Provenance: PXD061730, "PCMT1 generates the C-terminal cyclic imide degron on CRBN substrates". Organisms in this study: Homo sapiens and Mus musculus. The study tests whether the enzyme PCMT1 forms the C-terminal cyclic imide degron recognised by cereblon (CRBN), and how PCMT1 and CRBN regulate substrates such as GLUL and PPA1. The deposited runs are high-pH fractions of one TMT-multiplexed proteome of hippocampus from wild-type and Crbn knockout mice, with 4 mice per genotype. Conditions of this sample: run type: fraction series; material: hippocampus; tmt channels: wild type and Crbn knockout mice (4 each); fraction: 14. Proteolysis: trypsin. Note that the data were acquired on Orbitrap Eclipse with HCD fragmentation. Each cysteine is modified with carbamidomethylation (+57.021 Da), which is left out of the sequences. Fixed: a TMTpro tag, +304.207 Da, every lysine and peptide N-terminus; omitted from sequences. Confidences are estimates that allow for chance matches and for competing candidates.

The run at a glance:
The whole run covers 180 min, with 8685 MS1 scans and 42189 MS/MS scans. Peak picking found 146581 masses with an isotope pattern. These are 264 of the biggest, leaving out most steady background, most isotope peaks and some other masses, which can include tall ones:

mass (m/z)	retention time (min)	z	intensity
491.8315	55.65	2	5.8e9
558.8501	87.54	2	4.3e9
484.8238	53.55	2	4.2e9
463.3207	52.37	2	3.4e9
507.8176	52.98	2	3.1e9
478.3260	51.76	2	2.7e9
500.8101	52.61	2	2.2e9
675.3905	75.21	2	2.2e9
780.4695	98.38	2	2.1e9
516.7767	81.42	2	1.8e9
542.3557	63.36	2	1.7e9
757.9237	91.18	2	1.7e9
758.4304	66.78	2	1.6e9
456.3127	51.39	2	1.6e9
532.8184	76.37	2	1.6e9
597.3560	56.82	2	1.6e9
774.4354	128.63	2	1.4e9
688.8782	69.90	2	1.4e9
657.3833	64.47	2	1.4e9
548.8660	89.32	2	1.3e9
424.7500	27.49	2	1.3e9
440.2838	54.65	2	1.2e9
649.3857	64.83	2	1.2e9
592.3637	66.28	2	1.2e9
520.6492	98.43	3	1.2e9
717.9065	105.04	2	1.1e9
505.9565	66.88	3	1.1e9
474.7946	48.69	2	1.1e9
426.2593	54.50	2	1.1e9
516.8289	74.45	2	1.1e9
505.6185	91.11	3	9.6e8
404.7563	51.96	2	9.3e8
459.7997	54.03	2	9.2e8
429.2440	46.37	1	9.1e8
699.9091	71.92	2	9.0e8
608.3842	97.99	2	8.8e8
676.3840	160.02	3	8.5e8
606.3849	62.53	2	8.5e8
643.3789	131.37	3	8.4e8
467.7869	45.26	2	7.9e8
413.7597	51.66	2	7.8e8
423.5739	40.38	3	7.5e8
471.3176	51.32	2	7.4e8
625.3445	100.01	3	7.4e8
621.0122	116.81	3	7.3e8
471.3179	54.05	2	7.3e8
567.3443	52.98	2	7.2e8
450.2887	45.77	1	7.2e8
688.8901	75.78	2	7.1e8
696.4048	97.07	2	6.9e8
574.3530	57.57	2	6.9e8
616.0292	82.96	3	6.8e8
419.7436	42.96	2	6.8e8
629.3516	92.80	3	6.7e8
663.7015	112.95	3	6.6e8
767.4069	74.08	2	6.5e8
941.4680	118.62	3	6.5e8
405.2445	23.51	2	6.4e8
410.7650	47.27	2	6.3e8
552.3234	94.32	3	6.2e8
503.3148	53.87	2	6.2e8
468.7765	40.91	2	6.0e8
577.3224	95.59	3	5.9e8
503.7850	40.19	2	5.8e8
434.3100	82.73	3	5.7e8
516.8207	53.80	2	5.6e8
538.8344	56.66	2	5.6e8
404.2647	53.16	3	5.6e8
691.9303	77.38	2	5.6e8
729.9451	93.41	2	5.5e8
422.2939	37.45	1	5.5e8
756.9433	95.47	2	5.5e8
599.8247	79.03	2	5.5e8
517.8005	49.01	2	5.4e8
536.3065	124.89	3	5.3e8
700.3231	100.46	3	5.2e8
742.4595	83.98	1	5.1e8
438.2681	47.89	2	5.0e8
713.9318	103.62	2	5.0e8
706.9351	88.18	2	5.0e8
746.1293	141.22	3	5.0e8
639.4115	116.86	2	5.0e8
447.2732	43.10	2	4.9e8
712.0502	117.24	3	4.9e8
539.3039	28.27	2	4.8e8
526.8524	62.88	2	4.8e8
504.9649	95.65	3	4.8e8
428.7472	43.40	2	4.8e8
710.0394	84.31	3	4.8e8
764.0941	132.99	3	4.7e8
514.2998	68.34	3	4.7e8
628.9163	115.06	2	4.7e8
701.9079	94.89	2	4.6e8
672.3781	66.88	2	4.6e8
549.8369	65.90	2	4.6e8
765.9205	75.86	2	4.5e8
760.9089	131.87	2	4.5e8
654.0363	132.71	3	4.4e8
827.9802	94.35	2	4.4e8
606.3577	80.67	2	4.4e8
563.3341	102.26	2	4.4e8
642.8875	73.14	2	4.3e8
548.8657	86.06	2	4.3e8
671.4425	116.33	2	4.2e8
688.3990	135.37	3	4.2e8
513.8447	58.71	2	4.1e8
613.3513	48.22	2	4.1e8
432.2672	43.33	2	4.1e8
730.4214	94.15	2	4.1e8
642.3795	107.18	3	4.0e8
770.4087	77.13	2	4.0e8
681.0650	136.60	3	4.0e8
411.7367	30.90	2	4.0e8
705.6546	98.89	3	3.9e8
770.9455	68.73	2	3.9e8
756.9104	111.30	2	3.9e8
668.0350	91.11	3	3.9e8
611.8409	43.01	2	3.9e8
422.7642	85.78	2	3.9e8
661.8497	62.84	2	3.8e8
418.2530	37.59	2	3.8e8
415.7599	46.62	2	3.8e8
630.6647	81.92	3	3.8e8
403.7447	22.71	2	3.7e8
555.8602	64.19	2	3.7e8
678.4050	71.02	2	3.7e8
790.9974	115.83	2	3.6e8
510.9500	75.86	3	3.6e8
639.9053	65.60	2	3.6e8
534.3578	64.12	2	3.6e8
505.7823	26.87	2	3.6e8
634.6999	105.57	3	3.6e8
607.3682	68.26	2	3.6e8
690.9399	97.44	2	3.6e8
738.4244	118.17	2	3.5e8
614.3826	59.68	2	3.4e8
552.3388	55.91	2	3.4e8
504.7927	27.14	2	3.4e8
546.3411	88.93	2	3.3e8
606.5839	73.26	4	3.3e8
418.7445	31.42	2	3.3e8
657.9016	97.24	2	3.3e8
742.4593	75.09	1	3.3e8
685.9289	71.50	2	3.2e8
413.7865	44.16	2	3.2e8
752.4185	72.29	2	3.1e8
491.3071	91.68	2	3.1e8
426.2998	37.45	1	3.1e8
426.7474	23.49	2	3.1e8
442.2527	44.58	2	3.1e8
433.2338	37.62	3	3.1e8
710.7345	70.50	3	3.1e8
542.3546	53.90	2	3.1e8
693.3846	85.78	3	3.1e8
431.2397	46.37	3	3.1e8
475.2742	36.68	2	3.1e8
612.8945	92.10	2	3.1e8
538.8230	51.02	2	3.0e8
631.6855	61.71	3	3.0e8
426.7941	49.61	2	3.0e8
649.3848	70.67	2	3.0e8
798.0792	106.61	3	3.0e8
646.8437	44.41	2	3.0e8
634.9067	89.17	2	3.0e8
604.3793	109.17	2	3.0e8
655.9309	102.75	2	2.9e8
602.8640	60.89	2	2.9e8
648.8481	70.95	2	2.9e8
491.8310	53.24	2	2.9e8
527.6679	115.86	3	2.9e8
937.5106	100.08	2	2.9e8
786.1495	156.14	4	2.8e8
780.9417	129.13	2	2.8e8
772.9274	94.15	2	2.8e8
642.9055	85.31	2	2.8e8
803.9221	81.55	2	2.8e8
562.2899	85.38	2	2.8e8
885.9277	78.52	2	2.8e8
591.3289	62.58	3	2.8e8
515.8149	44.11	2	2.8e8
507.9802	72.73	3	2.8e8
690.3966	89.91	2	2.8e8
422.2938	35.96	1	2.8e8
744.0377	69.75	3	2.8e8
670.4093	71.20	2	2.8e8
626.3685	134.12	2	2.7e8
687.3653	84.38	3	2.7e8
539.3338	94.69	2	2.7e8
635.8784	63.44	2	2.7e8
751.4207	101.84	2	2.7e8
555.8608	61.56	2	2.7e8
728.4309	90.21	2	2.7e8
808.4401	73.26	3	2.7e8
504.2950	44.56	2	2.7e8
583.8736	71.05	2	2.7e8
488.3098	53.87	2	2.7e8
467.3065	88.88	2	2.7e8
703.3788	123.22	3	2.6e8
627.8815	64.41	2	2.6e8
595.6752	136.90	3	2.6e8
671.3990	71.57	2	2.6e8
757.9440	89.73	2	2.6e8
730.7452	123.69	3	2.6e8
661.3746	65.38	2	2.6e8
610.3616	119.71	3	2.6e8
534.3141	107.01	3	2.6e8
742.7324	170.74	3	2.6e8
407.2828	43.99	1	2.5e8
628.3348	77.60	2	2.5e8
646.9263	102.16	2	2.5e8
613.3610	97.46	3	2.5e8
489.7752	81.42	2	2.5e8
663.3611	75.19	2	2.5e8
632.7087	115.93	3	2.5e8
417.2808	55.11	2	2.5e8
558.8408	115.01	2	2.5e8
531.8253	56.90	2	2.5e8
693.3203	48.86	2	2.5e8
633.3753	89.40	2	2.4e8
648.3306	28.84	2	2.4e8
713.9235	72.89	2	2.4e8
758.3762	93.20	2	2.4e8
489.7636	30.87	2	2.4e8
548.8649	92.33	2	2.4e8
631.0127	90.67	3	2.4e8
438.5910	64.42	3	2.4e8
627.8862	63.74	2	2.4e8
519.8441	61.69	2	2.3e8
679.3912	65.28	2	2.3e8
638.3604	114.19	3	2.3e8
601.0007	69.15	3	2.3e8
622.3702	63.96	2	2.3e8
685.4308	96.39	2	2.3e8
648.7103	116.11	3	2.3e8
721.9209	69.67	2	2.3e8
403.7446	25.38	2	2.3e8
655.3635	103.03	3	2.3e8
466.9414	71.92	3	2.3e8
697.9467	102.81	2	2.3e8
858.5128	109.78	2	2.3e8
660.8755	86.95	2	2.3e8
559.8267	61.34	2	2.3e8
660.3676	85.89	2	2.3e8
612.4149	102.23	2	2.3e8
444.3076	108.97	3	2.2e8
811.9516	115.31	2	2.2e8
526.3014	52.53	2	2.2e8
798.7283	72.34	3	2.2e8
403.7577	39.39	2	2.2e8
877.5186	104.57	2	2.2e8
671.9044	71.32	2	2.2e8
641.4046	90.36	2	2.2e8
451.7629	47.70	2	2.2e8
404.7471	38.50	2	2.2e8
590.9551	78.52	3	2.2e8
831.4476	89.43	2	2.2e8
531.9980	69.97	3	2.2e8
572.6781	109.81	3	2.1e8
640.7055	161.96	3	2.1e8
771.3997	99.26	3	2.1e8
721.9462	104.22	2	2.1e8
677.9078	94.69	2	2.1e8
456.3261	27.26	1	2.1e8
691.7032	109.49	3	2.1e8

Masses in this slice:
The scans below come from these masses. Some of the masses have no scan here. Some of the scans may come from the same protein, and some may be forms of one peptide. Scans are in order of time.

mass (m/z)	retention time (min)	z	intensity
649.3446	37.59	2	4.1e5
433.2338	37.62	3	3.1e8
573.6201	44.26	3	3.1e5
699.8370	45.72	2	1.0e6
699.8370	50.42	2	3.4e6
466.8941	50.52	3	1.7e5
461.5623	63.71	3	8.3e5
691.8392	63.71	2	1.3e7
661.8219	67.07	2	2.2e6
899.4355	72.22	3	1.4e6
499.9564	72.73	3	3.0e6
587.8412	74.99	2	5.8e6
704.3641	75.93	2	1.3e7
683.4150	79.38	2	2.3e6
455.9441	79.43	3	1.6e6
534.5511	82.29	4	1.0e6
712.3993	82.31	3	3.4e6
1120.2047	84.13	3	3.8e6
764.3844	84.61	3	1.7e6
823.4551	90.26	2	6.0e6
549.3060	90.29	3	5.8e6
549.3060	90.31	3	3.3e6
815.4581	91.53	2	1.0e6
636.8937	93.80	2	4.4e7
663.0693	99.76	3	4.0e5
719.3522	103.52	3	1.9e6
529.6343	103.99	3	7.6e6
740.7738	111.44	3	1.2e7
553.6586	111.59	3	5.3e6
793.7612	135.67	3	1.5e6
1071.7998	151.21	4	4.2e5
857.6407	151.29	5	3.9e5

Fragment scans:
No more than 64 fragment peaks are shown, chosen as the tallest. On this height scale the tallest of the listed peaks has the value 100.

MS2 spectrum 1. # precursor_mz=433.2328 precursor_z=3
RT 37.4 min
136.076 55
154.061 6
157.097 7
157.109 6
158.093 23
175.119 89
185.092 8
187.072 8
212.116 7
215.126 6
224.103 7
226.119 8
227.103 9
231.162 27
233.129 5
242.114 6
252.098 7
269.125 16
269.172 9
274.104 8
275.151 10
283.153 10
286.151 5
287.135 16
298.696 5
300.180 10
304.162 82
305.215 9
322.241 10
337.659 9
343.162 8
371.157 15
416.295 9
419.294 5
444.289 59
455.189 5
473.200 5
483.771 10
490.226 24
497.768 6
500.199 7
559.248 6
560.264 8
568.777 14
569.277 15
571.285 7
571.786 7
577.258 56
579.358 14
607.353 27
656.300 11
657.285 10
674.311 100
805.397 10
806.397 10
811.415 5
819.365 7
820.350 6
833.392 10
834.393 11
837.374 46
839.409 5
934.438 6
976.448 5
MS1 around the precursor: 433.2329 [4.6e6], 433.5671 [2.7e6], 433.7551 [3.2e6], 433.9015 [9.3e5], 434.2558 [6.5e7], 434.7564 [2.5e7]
Peak labels: y1 (175.119) | y2 (304.162) | y4 (490.226) | y5 (577.258) | y6 (674.311) | y6++ (337.659) | y7 (837.374) | b1++ (231.162) | b6++ (497.768) | y1-H2O (157.109) | y1-NH3 (158.093) | y2-H2O (286.151) | y2-NH3 (287.135) | y4-NH3 (473.200) | y5-H2O (559.248) | y6-H2O (656.300) | y6-NH3 (657.285) | y7-H2O (819.365) | y7-NH3 (820.350) | b2-NH3 (607.353) | PS-CO internal (157.097) | PS internal (185.092) | GE internal (187.072) | PSG-H2O internal (224.103) | PSG internal (242.114) | SGE internal (274.104) | PSGE internal (371.157) | PSGEE internal (500.199) | imm(Y) (136.076) | cleaved tag (305.215)
ID: RYPSGEER, highly likely
Source protein: NADH dehydrogenase [ubiquinone] iron-sulfur protein 8, mitochondrial (Ndufs8, Q8K3J1)

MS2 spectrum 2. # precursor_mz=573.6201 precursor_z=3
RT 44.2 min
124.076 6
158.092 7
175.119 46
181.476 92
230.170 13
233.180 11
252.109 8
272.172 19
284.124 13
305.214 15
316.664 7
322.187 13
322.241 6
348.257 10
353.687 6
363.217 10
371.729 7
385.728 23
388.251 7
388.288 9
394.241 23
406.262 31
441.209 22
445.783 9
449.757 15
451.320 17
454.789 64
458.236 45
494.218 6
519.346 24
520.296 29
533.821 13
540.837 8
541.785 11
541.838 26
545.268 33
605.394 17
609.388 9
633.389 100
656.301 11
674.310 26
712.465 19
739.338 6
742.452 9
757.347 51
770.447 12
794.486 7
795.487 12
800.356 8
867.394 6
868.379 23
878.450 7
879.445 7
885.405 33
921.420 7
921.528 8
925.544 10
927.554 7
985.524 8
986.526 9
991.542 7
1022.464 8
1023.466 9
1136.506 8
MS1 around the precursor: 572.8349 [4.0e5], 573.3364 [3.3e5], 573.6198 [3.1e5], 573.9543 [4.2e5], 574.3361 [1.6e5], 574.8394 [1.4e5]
Peak labels: y1 (175.119) | y4 (458.236) | y5 (545.268) | y6 (674.310) | b1 (406.262) | b2 (519.346) | b3 (633.389) | b4 (770.447) | b4++ (385.728) | b5++ (449.757) | y1-NH3 (158.092) | y4-NH3 (441.209) | y6-H2O (656.301) | y7-CH4SO (757.347) | y8-CH4SO (885.405) | y9-CH4SO (1022.464) | y10-CH4SO (1136.506) | a3 (605.394) | a4 (742.452) | PGE internal (284.124) | cleaved tag (305.214) | y9-CH4SO isotope (1023.466)
ID: TINHQM(ox)ESPGER, almost certain
Source protein: LIM and calponin homology domains-containing protein 1 (Limch1, Q3UH68)

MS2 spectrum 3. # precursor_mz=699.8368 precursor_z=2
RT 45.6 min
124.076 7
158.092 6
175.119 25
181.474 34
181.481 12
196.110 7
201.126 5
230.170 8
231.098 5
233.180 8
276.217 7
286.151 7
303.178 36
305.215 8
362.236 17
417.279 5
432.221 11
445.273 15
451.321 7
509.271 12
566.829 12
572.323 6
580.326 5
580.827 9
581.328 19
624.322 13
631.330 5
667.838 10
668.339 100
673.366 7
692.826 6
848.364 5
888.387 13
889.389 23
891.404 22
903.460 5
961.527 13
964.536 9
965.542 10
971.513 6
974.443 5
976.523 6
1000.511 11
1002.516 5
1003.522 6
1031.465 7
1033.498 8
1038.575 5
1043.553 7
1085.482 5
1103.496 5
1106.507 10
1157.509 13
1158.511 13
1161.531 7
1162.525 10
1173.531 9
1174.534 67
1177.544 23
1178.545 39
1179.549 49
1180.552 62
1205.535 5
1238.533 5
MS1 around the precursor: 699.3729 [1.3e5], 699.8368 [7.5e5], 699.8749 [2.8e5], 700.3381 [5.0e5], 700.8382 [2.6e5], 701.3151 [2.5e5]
Peak labels: y1 (175.119) | y2 (303.178) | y3 (432.221) | b1 (362.236) | b2 (509.271) | y1-NH3 (158.092) | y2-NH3 (286.151) | b2-CH4SO (445.273) | b4-CH4SO (673.366) | b6-CH4SO (903.460) | precursor-CH4SO++ (667.838) | cleaved tag (305.215)
ID: GM(ox)PMTEEQR, highly likely
Source protein: Neurobeachin (Nbea, Q9EPN1)

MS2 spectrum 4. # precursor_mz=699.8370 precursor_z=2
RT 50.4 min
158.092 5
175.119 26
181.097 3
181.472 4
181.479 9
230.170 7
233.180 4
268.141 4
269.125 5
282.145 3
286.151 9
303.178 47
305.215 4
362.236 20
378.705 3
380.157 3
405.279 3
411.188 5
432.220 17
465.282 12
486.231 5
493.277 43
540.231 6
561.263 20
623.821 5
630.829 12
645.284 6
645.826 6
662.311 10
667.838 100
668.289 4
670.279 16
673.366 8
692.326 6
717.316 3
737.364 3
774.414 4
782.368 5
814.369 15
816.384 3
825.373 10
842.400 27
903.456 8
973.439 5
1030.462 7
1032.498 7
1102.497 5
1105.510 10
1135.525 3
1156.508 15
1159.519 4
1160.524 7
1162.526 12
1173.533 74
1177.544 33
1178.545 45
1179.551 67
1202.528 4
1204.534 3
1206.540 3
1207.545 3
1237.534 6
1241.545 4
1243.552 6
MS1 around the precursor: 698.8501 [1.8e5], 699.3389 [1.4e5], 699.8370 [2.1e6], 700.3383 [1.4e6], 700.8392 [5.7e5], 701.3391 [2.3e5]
The same precursor as scan 3, but 5 min later. A modification may sit on another residue here, which would move the fragments between the two sites. Recurring here: scan 3's b1, y1, y2 and y3.
Peak labels: y1 (175.119) | y2 (303.178) | y3 (432.220) | y4 (561.263) | y5 (662.311) | b1 (362.236) | b2 (493.277) | b4 (737.364) | y1-NH3 (158.092) | y2-NH3 (286.151) | y5-NH3 (645.284) | y7-CH4SO (842.400) | y8-CH4SO (973.439) | b4-CH4SO (673.366) | b5-CH4SO (774.414) | b6-CH4SO (903.456) | b7-CH4SO (1032.498) | b8-H2O (1206.540) | a2 (465.282) | precursor-CH4SO++ (667.838) | cleaved tag (305.215) | b8-H2O isotope (1207.545)
ID: GMPM(ox)TEEQR, almost certain
Source protein: Neurobeachin (Nbea, Q9EPN1)

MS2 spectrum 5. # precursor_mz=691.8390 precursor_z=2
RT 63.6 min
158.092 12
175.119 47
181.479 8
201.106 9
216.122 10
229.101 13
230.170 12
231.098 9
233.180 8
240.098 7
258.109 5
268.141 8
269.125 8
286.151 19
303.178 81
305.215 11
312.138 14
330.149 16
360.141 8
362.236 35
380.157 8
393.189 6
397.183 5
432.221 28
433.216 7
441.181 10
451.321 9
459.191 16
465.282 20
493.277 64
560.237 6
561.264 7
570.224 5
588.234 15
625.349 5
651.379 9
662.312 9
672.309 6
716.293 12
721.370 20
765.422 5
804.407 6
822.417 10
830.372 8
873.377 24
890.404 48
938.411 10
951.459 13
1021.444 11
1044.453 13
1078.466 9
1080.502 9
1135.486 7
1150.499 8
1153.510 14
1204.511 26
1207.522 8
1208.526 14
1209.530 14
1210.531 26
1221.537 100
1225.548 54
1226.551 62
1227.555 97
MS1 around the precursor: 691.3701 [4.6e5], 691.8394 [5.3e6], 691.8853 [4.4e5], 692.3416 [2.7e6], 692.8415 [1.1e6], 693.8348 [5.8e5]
Compared with scan 3, this peptide measures about 16.00 Da lighter. The peaks in common include scan 3's b1, y1, y2 and y3. Shifted by that mass: that scan's b2 to 493.277.
Peak labels: y1 (175.119) | y2 (303.178) | y3 (432.221) | y4 (561.264) | y5 (662.312) | y6++ (397.183) | y7 (890.404) | y8 (1021.444) | b1 (362.236) | b2 (493.277) | b4 (721.370) | b5 (822.417) | b6 (951.459) | b7 (1080.502) | y1-NH3 (158.092) | y2-NH3 (286.151) | y7-NH3 (873.377) | b5-H2O (804.407) | a2 (465.282) | PMT-H2O internal (312.138) | PMT internal (330.149) | MPM internal (360.141) | PMTE internal (459.191) | PMTEE internal (588.234) | PMTEEQ internal (716.293) | cleaved tag (305.215)
ID: GMPMTEEQR, almost certain
Source protein: Neurobeachin (Nbea, Q9EPN1)

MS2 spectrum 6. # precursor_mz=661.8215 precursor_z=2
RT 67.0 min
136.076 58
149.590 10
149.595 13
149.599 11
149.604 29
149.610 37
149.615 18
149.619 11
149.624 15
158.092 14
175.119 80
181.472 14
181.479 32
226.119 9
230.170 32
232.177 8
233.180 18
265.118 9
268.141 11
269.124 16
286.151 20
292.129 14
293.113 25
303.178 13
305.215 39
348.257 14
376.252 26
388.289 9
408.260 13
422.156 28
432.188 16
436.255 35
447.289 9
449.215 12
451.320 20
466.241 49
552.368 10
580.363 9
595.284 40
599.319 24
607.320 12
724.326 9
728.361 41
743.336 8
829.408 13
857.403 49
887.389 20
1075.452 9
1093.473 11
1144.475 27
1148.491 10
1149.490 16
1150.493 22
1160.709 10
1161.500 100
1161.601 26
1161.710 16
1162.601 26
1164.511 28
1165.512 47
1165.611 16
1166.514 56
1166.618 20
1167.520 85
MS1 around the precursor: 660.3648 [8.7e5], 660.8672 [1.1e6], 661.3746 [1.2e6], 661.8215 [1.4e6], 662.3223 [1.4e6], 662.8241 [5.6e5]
Peak labels: y1 (175.119) | y2 (303.178) | y3 (466.241) | y4 (595.284) | y5 (724.326) | y6 (887.389) | b1 (436.255) | b2 (599.319) | b3 (728.361) | b4 (857.403) | y1-NH3 (158.092) | y2-NH3 (286.151) | y3-NH3 (449.215) | a1 (408.260) | a4 (829.408) | YEE internal (422.156) | imm(Y) (136.076) | cleaved tag (305.215)
ID: MYEEYQR, almost certain
Source protein: Neurobeachin (Nbea, Q9EPN1)

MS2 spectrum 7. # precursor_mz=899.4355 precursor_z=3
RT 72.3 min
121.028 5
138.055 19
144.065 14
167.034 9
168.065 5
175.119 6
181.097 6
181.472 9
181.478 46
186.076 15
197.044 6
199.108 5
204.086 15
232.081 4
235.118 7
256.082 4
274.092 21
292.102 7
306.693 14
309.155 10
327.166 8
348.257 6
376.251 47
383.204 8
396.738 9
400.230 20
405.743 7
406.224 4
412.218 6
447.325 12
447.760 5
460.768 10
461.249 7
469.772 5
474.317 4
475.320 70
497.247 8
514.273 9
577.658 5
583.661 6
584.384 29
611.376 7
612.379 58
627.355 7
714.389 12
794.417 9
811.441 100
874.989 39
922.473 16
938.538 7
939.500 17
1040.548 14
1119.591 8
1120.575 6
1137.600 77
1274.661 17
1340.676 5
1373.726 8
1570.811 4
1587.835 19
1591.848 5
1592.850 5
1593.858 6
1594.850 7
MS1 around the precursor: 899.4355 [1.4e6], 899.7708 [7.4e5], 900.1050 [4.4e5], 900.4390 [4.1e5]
Peak labels: y1 (175.119) | y4 (400.230) | y5 (514.273) | y6 (627.355) | y7 (714.389) | y8 (811.441) | y8++ (406.224) | y9 (939.500) | y10 (1040.548) | y11 (1137.600) | y12 (1274.661) | y13 (1373.726) | b1 (376.251) | b2 (475.320) | b3 (612.379) | b3++ (306.693) | b5++ (405.743) | b6 (938.538) | b6++ (469.772) | y4-NH3 (383.204) | y5-NH3 (497.247) | y8-NH3 (794.417) | y9-NH3 (922.473) | y9-H2O++ (461.249) | y11-H2O (1119.591) | y11-NH3 (1120.575) | b5-H2O++ (396.738) | b6-H2O++ (460.768) | a1 (348.257) | a2 (447.325) | a3 (584.384) | ox HexNAc fragment (138.055) | ox HexNAc fragment (144.065) | ox HexNAc-2H2O (168.065) | ox HexNAc-H2O (186.076) | ox HexNAc (204.086) | ox NeuAc-H2O (274.092) | ox NeuAc (292.102) | Y0+++ (583.661) | Y0++ (874.989) | PT-H2O internal (181.097) | PT internal (199.108) | HP internal (235.118) | PTQ-H2O internal (309.155) | PTQ internal (327.166) | PSIN internal (412.218)
ID: AVHPTQPSINPAGR plus O-linked sugar of composition HexNAc1Hex1NeuAc2 (+947.323 Da), site not determined, highly likely
Source protein: Thrombospondin type-1 domain-containing protein 7A (Thsd7a, Q69ZU6)

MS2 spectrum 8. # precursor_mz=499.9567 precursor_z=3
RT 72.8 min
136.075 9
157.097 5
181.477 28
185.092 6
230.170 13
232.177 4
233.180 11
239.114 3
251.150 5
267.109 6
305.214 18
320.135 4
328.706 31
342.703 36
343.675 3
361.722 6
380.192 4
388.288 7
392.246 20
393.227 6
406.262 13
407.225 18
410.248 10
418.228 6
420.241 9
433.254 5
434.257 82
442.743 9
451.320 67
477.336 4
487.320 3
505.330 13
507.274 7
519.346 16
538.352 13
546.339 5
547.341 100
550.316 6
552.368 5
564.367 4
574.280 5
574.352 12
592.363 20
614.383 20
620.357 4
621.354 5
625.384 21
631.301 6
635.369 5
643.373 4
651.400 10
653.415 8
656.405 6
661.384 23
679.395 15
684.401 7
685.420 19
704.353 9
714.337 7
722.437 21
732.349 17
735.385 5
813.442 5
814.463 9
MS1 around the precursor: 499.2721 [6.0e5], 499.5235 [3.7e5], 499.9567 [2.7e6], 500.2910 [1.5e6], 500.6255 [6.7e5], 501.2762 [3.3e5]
Peak labels: y1 (451.320) | y2 (614.383) | y3 (685.420) | y4 (814.463) | b1 (434.257) | b2 (547.341) | b3 (684.401) | b3++ (342.703) | b4 (813.442) | b4++ (407.225) | b5++ (442.743) | a1 (406.262) | a2 (519.346) | a3 (656.405) | HE-CO internal (239.114) | LH internal (251.150) | HE internal (267.109) | LHE internal (380.192) | imm(Y) (136.075) | cleaved tag (305.214)
ID: ELHEAYK, almost certain
Source protein: LIM and calponin homology domains-containing protein 1 (Limch1, Q3UH68)

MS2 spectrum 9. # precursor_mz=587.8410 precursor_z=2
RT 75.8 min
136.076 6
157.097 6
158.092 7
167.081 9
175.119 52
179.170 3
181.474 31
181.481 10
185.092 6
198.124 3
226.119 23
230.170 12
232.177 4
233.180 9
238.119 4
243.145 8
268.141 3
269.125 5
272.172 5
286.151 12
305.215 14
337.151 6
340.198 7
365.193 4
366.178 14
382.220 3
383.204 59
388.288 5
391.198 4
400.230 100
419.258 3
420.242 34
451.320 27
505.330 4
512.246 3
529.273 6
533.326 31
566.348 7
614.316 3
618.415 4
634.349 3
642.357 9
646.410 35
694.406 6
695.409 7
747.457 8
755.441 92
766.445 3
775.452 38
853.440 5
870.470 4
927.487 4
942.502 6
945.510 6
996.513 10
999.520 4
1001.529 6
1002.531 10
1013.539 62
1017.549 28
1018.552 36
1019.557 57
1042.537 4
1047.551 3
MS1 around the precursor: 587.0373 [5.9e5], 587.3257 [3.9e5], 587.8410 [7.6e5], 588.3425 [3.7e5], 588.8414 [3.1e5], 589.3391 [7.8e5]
Peak labels: y1 (175.119) | y3 (400.230) | y4 (529.273) | y5 (642.357) | y6 (755.441) | b1 (420.242) | b2 (533.326) | b3 (646.410) | b4 (775.452) | y1-NH3 (158.092) | y2-NH3 (286.151) | y3-H2O (382.220) | y3-NH3 (383.204) | y4-NH3 (512.246) | a2 (505.330) | a3 (618.415) | a4 (747.457) | PQ-CO internal (198.124) | PQ internal (226.119) | cleaved tag (305.215)
ID: DILEPQR, almost certain
Source protein: Neurobeachin (Nbea, Q9EPN1)

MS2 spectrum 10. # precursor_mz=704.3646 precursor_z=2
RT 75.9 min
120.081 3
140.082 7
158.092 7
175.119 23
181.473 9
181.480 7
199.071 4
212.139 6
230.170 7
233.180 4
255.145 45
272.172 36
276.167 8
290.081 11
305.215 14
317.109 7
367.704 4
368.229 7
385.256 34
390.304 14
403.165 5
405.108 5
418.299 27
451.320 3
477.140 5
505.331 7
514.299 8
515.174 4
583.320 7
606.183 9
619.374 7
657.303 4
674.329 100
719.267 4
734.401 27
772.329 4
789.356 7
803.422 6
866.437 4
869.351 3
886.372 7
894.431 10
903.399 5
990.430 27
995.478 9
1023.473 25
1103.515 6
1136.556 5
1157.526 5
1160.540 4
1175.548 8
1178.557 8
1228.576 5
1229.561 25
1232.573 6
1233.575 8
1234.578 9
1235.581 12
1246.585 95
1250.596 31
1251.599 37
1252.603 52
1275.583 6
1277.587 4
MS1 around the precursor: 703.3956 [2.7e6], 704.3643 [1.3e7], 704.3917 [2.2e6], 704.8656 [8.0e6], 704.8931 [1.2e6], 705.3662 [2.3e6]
Peak labels: y1 (175.119) | y2 (272.172) | y3 (385.256) | y4 (514.299) | y5 (674.329) | y6 (789.356) | y7 (903.399) | y8 (990.430) | b1 (418.299) | b2 (505.331) | b3 (619.374) | b4 (734.401) | b5 (894.431) | b6 (1023.473) | b7 (1136.556) | y1-NH3 (158.092) | y2-NH3 (255.145) | y3-NH3 (368.229) | y5-NH3 (657.303) | y6-NH3 (772.329) | y7-NH3 (886.372) | a1 (390.304) | a5 (866.437) | a6 (995.478) | CE internal (290.081) | SND internal (317.109) | CEL internal (403.165) | DCE internal (405.108) | SNDC internal (477.140) | cleaved tag (305.215)
ID: ISNDCELPR, almost certain
Source protein: Sodium channel protein type 2 subunit alpha (Scn2a, B1AWN6)

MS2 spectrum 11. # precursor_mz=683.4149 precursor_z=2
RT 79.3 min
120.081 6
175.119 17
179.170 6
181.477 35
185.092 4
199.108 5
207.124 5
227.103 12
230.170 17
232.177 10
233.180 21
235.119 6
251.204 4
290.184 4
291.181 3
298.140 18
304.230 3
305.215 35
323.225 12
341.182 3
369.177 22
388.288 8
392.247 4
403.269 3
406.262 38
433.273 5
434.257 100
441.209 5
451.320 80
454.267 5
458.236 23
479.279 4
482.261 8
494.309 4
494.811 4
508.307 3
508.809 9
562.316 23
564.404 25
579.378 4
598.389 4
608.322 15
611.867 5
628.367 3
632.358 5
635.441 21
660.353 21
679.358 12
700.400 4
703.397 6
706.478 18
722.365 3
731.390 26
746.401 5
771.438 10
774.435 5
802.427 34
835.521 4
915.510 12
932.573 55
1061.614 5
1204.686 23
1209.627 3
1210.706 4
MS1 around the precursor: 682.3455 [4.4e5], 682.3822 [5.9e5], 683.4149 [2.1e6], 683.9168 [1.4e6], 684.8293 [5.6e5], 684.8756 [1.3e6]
Peak labels: y1 (451.320) | y2 (564.404) | y3 (635.441) | y4 (706.478) | y5 (835.521) | y6 (932.573) | b1 (434.257) | b3 (660.353) | b4 (731.390) | b5 (802.427) | b6 (915.510) | a1 (406.262) | a3 (632.358) | a4 (703.397) | a5 (774.435) | PE-CO internal (199.108) | PE internal (227.103) | PEA internal (298.140) | PEAA internal (369.177) | PEAAI internal (482.261) | cleaved tag (305.215)
ID: EPEAAIK, almost certain
Source protein: DNA (cytosine-5)-methyltransferase 1 (Dnmt1, P13864)

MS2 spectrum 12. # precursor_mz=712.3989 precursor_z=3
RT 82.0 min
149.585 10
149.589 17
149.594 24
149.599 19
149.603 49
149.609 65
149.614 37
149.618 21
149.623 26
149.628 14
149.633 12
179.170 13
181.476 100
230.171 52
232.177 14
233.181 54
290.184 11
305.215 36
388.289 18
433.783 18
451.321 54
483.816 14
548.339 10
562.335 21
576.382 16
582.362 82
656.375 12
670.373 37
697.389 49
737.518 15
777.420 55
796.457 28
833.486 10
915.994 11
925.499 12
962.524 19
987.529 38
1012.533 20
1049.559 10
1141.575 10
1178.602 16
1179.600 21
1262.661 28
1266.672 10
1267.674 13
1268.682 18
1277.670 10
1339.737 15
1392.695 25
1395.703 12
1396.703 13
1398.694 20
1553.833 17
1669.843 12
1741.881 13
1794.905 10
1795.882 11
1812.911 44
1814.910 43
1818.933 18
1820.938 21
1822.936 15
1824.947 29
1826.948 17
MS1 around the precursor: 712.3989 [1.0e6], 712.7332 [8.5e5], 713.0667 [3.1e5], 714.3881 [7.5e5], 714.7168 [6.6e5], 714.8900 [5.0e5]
Peak labels: y1 (451.321) | y2 (582.362) | y3 (697.389) | y4 (796.457) | y5 (925.499) | y6 (1012.533) | y7 (1141.575) | b1 (737.518) | b2++ (433.783) | b4++ (562.335) | b6 (1339.737) | b6++ (670.373) | b8 (1553.833) | b8++ (777.420) | cleaved tag (305.215)
ID: KEQESEVDMK, almost certain
Source protein: NADH dehydrogenase [ubiquinone] iron-sulfur protein 8, mitochondrial (Ndufs8, Q8K3J1)

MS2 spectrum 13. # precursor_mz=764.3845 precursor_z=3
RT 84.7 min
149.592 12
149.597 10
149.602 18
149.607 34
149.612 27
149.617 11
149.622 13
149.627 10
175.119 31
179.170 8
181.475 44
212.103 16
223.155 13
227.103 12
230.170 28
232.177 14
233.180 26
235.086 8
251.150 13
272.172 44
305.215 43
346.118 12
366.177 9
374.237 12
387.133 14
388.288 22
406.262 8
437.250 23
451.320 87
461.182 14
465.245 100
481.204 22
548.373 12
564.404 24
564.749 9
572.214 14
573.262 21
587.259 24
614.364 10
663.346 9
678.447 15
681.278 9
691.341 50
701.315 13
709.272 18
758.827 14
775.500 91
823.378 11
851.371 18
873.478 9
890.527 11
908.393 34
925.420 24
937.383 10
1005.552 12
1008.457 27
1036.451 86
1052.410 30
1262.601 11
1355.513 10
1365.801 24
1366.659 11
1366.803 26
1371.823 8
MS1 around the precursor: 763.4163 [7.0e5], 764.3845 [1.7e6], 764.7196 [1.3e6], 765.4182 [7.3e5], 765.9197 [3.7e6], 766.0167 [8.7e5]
Peak labels: y1 (451.320) | y2 (564.404) | y3 (678.447) | y4 (775.500) | y5 (890.527) | y6 (1005.552) | b1 (465.245) | b3 (691.341) | b4 (851.371) | b5 (908.393) | b6 (1036.451) | b7++ (587.259) | b9++ (701.315) | b10++ (758.827) | a1 (437.250) | a3 (663.346) | a4 (823.378) | a6 (1008.457) | PN internal (212.103) | HL-CO internal (223.155) | PE internal (227.103) | HL internal (251.150) | CGQ internal (346.118) | HLD internal (366.177) | PEC internal (387.133) | HLDD internal (481.204) | PECGQ internal (572.214) | PECGQH internal (709.272) | cleaved tag (305.215)
ID: CPECGQHLDDPNLK, almost certain
Source protein: DNA (cytosine-5)-methyltransferase 1 (Dnmt1, P13864)

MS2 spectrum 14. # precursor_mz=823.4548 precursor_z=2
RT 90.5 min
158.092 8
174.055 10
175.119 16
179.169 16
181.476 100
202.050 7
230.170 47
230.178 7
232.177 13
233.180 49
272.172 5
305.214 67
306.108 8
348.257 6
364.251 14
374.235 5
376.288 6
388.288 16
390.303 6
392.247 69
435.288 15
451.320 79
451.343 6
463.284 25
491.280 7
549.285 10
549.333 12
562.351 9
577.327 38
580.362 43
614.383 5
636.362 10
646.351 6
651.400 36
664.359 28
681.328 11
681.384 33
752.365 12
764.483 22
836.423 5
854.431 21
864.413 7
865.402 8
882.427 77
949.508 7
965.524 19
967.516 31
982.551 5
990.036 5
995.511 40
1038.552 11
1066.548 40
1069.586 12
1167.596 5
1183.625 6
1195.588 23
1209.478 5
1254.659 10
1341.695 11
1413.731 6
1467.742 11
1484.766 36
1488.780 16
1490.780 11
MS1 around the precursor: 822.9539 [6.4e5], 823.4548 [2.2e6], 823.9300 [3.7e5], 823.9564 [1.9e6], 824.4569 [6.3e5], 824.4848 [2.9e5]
Peak labels: y1 (451.320) | y2 (580.362) | y3 (651.400) | y4 (764.483) | y5 (982.551) | y6 (1069.586) | y7 (1183.625) | y8 (1254.659) | b1 (392.247) | b2 (463.284) | b3 (577.327) | b4 (664.359) | b5 (882.427) | b6 (995.511) | b7 (1066.548) | b8 (1195.588) | y2-H2O (562.351) | y4-NH3++ (374.235) | y5-NH3 (965.524) | b4-H2O (646.351) | b5-H2O (864.413) | b5-NH3 (865.402) | a1 (364.251) | a2 (435.288) | a3 (549.333) | a4 (636.362) | a5 (854.431) | a6 (967.516) | a7 (1038.552) | a8 (1167.596) | SW(diox) internal (306.108) | cleaved tag (305.214)
ID: SANSW(diox)LAEK, highly likely
Source protein: Uncharacterized protein KIAA0513 (Kiaa0513, Q8R0A7)

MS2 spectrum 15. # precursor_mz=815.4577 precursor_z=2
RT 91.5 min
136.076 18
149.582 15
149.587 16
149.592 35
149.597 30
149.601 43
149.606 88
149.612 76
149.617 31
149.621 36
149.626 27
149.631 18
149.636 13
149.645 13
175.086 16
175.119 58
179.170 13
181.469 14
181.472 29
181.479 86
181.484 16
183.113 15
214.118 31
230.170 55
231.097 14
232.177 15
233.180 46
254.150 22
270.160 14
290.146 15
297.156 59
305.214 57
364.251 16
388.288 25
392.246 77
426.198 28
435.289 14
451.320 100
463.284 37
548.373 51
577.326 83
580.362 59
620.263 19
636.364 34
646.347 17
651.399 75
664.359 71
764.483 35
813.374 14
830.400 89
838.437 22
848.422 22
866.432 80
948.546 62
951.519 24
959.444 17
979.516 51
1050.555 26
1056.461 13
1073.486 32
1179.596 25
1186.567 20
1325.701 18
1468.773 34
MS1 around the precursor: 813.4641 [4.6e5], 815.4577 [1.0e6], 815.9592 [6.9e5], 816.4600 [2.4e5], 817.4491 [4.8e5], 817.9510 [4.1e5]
Compared with scan 14, the neutral mass is about 15.99 Da lighter. Shared peaks include scan 14's b1, b2, b3, b4, y1, y2, y3 and y4. Shifted by that mass: that scan's b5 to 866.432, b6 to 979.516, b7 to 1050.555, b8 to 1179.596.
Peak labels: y1 (451.320) | y2 (580.362) | y3 (651.399) | y4 (764.483) | b1 (392.246) | b2 (463.284) | b3 (577.326) | b4 (664.359) | b5 (866.432) | b6 (979.516) | b7 (1050.555) | b8 (1179.596) | y5-H2O (948.546) | b4-H2O (646.347) | b5-H2O (848.422) | a1 (364.251) | a2 (435.289) | a4 (636.364) | a5 (838.437) | a6 (951.519) | cleaved tag (305.214)
ID: SANSW(ox)LAEK, highly likely
Source protein: Uncharacterized protein KIAA0513 (Kiaa0513, Q8R0A7)

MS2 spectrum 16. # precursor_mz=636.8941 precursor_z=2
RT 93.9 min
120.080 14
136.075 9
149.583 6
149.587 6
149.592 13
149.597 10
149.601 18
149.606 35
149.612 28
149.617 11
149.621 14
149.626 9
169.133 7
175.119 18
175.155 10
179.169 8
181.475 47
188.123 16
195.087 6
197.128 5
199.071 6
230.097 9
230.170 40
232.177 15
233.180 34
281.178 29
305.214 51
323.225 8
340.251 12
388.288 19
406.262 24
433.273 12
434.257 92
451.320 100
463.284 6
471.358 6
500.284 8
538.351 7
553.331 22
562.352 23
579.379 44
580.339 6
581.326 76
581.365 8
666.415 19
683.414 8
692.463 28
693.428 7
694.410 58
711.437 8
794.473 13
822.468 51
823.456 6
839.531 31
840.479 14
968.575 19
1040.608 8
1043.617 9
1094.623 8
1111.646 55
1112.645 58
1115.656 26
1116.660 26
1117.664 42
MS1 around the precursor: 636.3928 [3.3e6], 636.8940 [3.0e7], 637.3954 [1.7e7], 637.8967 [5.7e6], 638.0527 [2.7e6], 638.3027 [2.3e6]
Peak labels: none made
ID: no reliable match

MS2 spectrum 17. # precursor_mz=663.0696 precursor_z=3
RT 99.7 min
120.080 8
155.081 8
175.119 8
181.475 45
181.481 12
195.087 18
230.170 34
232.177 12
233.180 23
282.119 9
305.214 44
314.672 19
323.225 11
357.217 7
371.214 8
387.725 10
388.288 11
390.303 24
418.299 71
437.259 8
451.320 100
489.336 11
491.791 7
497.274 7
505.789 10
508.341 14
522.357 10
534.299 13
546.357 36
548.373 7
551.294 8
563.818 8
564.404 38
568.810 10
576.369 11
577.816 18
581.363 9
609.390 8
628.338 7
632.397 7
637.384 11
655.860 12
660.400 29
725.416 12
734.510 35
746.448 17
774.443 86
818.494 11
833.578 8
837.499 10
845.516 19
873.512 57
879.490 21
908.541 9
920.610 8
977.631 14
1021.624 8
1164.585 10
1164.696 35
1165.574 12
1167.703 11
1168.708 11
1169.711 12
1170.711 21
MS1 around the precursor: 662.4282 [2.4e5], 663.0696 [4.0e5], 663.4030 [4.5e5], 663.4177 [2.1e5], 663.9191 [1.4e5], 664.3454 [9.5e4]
Peak labels: y1 (451.320) | y2 (564.404) | y4 (734.510) | y5 (833.578) | y6 (920.610) | y7 (977.631) | b1 (418.299) | b2 (546.357) | b3 (660.400) | b4 (774.443) | b5 (873.512) | b6++ (505.789) | b7++ (534.299) | b8++ (577.816) | b10++ (655.860) | b6-NH3++ (497.274) | b8-H2O++ (568.810) | a1 (390.303) | a4 (746.448) | a5 (845.516) | HG internal (195.087) | HGS internal (282.119) | cleaved tag (305.214)
ID: LQNNVHGSVGIIK, almost certain
Source protein: Neurobeachin (Nbea, Q9EPN1)

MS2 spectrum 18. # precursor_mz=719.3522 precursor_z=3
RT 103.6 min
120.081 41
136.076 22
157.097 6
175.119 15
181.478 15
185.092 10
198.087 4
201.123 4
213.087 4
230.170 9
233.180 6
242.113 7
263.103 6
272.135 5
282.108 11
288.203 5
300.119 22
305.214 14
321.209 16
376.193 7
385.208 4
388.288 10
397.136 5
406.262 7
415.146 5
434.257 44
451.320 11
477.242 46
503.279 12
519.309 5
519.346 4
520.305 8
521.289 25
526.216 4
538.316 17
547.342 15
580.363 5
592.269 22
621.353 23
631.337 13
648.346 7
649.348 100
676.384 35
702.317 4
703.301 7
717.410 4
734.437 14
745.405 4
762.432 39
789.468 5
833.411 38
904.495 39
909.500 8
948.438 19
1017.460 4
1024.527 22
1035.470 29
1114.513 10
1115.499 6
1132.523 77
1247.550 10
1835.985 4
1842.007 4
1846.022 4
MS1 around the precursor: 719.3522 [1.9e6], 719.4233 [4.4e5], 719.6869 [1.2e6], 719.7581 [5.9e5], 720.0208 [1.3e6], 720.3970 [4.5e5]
Peak labels: y1 (175.119) | y3 (376.193) | y4 (477.242) | y5 (592.269) | y7 (833.411) | y8 (948.438) | y9 (1035.470) | y10 (1132.523) | y11 (1247.550) | b1 (434.257) | b2 (521.289) | b3 (649.348) | b4 (762.432) | b5 (909.500) | b6 (1024.527) | y2-NH3 (272.135) | y6-H2O (702.317) | y6-NH3 (703.301) | y9-H2O (1017.460) | y10-H2O (1114.513) | y10-NH3 (1115.499) | b2-H2O (503.279) | b3-H2O (631.337) | b4-NH3 (745.405) | a1 (406.262) | a3 (621.353) | a4 (734.437) | PS-CO internal (157.097) | PS internal (185.092) | DP internal (213.087) | FD internal (263.103) | DPS-H2O internal (282.108) | DPS internal (300.119) | DPSD internal (415.146) | imm(F) (120.081) | cleaved tag (305.214)
ID: ESQLFDPSDLQDTSNR, almost certain
Source protein: LIM and calponin homology domains-containing protein 1 (Limch1, Q3UH68)

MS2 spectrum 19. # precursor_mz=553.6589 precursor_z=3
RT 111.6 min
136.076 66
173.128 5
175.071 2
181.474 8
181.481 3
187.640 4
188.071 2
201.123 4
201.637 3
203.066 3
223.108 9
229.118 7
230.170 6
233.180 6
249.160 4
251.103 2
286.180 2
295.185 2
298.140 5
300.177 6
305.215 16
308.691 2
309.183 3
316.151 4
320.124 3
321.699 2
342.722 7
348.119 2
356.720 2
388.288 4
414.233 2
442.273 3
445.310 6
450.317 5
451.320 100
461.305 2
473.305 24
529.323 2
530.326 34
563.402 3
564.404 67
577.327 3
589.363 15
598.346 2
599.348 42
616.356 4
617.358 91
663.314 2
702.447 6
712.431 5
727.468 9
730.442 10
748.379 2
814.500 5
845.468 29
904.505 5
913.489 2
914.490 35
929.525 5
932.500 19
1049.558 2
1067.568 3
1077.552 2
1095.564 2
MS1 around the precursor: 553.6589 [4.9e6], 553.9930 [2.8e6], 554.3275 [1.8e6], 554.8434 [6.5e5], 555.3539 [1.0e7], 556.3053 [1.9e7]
Peak labels: y1 (451.320) | y2 (564.404) | y3 (727.468) | y4 (814.500) | y5 (929.525) | b2 (473.305) | b3 (530.326) | b4 (617.358) | b5 (730.442) | b6 (845.468) | b7 (932.500) | b8 (1095.564) | b4-H2O (599.348) | b5-H2O (712.431) | b7-H2O (914.490) | b8-H2O (1077.552) | a2 (445.310) | a4 (589.363) | a5 (702.447) | a7 (904.505) | a8 (1067.568) | SI-CO internal (173.128) | DS-CO internal (175.071) | SI internal (201.123) | DS internal (203.066) | SY-CO internal (223.108) | ID internal (229.118) | SY internal (251.103) | SID-H2O internal (298.140) | SID internal (316.151) | imm(Y) (136.076) | cleaved tag (305.215)
ID: PAGSIDSYLK, almost certain
Source protein: Uncharacterized protein KIAA0513 (Kiaa0513, Q8R0A7)

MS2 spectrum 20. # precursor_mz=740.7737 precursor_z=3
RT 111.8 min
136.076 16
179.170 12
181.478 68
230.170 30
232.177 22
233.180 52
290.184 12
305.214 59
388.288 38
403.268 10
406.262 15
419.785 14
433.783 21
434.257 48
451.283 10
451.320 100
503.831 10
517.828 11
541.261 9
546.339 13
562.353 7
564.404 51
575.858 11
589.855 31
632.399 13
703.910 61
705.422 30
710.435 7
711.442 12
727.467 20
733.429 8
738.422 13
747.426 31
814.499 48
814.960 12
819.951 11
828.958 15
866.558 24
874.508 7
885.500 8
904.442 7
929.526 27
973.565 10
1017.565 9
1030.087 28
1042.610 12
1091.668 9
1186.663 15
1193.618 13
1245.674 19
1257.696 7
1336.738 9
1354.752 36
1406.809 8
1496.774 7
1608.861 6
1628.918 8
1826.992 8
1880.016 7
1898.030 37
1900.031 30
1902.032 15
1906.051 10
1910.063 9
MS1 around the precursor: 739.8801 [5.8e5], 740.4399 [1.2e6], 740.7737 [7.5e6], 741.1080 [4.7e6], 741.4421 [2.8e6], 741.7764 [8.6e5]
Against scan 19, this peptide measures about 561.34 Da heavier. Shared peaks include that scan's y1, y2, y3, y4 and y5. Moved by the same mass: scan 19's b3 to 1091.668 (b5 here), b6 to 1406.809 (b8 here).
Peak labels: y1 (451.320) | y2 (564.404) | y3 (727.467) | y4 (814.499) | y5 (929.526) | y6 (1042.610) | y8 (1186.663) | y9 (1257.696) | y10 (1354.752) | b1 (434.257) | b2 (866.558) | b2++ (433.783) | b4++ (517.828) | b5 (1091.668) | b5++ (546.339) | b6++ (589.855) | b8 (1406.809) | b8++ (703.910) | b9++ (747.426) | b10++ (828.958) | b11++ (885.500) | y3-NH3 (710.435) | y10-H2O (1336.738) | b9-H2O++ (738.422) | b10-H2O++ (819.951) | a1 (406.262) | PAGSID internal (541.261) | imm(Y) (136.076) | cleaved tag (305.214)
ID: EKPAGSIDSYLK, almost certain
Source protein: Uncharacterized protein KIAA0513 (Kiaa0513, Q8R0A7)

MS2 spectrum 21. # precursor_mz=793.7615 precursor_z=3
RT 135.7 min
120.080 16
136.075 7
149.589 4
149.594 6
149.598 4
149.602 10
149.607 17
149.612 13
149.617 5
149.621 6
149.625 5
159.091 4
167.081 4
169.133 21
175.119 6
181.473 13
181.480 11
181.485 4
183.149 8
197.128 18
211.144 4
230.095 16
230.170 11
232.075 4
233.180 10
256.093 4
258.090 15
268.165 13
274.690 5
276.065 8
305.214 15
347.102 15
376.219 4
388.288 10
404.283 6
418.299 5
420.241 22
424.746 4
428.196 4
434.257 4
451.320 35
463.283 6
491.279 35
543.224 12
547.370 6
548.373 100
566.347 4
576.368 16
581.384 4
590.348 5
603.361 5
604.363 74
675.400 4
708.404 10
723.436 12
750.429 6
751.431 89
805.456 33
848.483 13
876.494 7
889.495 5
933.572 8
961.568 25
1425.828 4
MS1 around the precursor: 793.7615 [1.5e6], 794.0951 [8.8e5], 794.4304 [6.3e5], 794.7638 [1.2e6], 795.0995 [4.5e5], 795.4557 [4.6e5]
Peak labels: y1 (451.320) | y2 (548.373) | y2++ (274.690) | y3 (708.404) | y4 (805.456) | y5 (876.494) | b1 (420.241) | b2 (491.279) | b3 (604.363) | b4 (751.431) | b5 (848.483) | b6 (961.568) | a2 (463.283) | a3 (576.368) | a4 (723.436) | a6 (933.572) | PV-CO internal (169.133) | PI-CO internal (183.149) | PV internal (197.128) | PI internal (211.144) | PC-CO internal (230.095) | AC internal (232.075) | PC internal (258.090) | PVA internal (268.165) | CD internal (276.065) | ACD internal (347.102) | PVAC internal (428.196) | PVACD internal (543.224) | imm(F) (120.080) | cleaved tag (305.214)
ID: DAIFPIPVACDAPCPK, almost certain
Source protein: Thrombospondin type-1 domain-containing protein 7A (Thsd7a, Q69ZU6)

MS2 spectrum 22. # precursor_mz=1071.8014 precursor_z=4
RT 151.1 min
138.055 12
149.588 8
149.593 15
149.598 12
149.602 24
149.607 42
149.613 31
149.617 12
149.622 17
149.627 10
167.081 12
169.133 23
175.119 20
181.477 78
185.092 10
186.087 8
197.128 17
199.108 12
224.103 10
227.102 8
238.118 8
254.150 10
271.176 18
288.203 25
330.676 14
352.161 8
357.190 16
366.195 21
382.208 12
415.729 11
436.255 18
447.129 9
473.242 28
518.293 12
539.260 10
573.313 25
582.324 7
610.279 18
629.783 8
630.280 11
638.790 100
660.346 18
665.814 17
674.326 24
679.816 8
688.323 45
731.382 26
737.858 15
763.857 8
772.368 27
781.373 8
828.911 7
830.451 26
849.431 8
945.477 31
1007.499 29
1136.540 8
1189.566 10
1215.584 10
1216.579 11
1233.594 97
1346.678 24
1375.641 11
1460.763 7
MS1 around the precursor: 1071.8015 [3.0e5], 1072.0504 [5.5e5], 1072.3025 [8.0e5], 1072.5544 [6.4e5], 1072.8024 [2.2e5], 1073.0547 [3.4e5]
Peak labels: y1 (175.119) | y2 (288.203) | y4 (518.293) | y7 (849.431) | y9 (1007.499) | y10 (1136.540) | y11 (1233.594) | y12 (1346.678) | b1 (436.255) | b2 (573.313) | b3 (660.346) | b3++ (330.676) | b4 (731.382) | b4++ (366.195) | b5 (830.451) | b5++ (415.729) | b6 (945.477) | b6++ (473.242) | b8++ (610.279) | b9++ (638.790) | b10 (1375.641) | b10++ (688.323) | b11++ (737.858) | b12++ (781.373) | y2-NH3 (271.176) | y11-H2O (1215.584) | y11-NH3 (1216.579) | b4-H2O++ (357.190) | b9-H2O++ (629.783) | b9-NH3++ (630.280) | b10-NH3++ (679.816) | b12-H2O++ (772.368) | b13-H2O++ (828.911) | b27-H2O++ (1460.763) | PS-H2O internal (167.081) | PV-CO internal (169.133) | PS internal (185.092) | GQ internal (186.087) | PV internal (197.128) | PE-CO internal (199.108) | PE internal (227.102) | PVG internal (254.150) | PVGQ internal (382.208) | DCNG internal (447.129)
ID: MHSAVDCNGVVSLVGGPSALTSPVGQLLPEGTTTETEIR, almost certain
Source protein: Sodium channel protein type 2 subunit alpha (Scn2a, B1AWN6)

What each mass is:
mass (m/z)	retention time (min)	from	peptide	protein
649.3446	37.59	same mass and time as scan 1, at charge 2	RYPSGEER	Ndufs8
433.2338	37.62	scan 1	RYPSGEER	Ndufs8
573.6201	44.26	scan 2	TINHQM(ox)ESPGER	Limch1
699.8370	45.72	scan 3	GM(ox)PMTEEQR	Nbea
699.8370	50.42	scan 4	GMPM(ox)TEEQR	Nbea
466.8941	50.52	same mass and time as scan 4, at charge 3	GMPM(ox)TEEQR	Nbea
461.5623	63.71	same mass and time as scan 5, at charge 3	GMPMTEEQR	Nbea
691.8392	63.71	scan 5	GMPMTEEQR	Nbea
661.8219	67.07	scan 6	MYEEYQR	Nbea
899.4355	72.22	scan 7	AVHPTQPSINPAGR plus O-linked sugar of composition HexNAc1Hex1NeuAc2 (+947.323 Da), site not determined	Thsd7a
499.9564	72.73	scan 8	ELHEAYK	Limch1
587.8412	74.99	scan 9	DILEPQR	Nbea
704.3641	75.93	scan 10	ISNDCELPR	Scn2a
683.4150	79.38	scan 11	EPEAAIK	Dnmt1
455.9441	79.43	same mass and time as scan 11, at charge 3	EPEAAIK	Dnmt1
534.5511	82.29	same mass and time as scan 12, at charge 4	KEQESEVDMK	Ndufs8
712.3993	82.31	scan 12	KEQESEVDMK	Ndufs8
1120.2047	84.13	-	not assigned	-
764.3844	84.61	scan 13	CPECGQHLDDPNLK	Dnmt1
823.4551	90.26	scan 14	SANSW(diox)LAEK	Kiaa0513
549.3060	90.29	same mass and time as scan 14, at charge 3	SANSW(diox)LAEK	Kiaa0513
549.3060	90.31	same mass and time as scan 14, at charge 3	SANSW(diox)LAEK	Kiaa0513
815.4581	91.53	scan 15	SANSW(ox)LAEK	Kiaa0513
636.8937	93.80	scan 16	not assigned	-
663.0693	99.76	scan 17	LQNNVHGSVGIIK	Nbea
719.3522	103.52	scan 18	ESQLFDPSDLQDTSNR	Limch1
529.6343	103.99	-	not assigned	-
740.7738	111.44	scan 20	EKPAGSIDSYLK	Kiaa0513
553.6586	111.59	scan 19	PAGSIDSYLK	Kiaa0513
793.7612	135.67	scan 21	DAIFPIPVACDAPCPK	Thsd7a
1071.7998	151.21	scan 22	MHSAVDCNGVVSLVGGPSALTSPVGQLLPEGTTTETEIR	Scn2a
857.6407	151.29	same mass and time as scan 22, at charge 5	MHSAVDCNGVVSLVGGPSALTSPVGQLLPEGTTTETEIR	Scn2a

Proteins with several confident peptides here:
- Scans 1 and 12: 2 peptides of NADH dehydrogenase [ubiquinone] iron-sulfur protein 8, mitochondrial (Ndufs8, Q8K3J1). These scans cover residues 42-51 and 105-112 of its 212 residues.
- Scans 2, 8 and 18: 3 peptides of LIM and calponin homology domains-containing protein 1 (Limch1, Q3UH68). These scans cover residues 96-111, 425-431 and 966-977 of its 1057 residues.
- Scans 3, 4, 5, 6, 9 and 17: 4 peptides of Neurobeachin (Nbea, Q9EPN1). These scans cover residues 951-957, 1097-1109, 1299-1307 and 1571-1577 of its 2936 residues.
- Scans 7 and 21: 2 peptides of Thrombospondin type-1 domain-containing protein 7A (Thsd7a, Q69ZU6). These scans cover residues 607-622 and 1564-1577 of its 1645 residues.
- Scans 10 and 22: 2 peptides of Sodium channel protein type 2 subunit alpha (Scn2a, B1AWN6). These scans cover residues 644-682 and 915-923 of its 2006 residues.
- Scans 11 and 13: 2 peptides of DNA (cytosine-5)-methyltransferase 1 (Dnmt1, P13864). These scans cover residues 359-372 and 1132-1138 of its 1620 residues.
- Scans 14, 15, 19 and 20: 3 peptides of Uncharacterized protein KIAA0513 (Kiaa0513, Q8R0A7). These scans cover residues 203-223 of its 407 residues.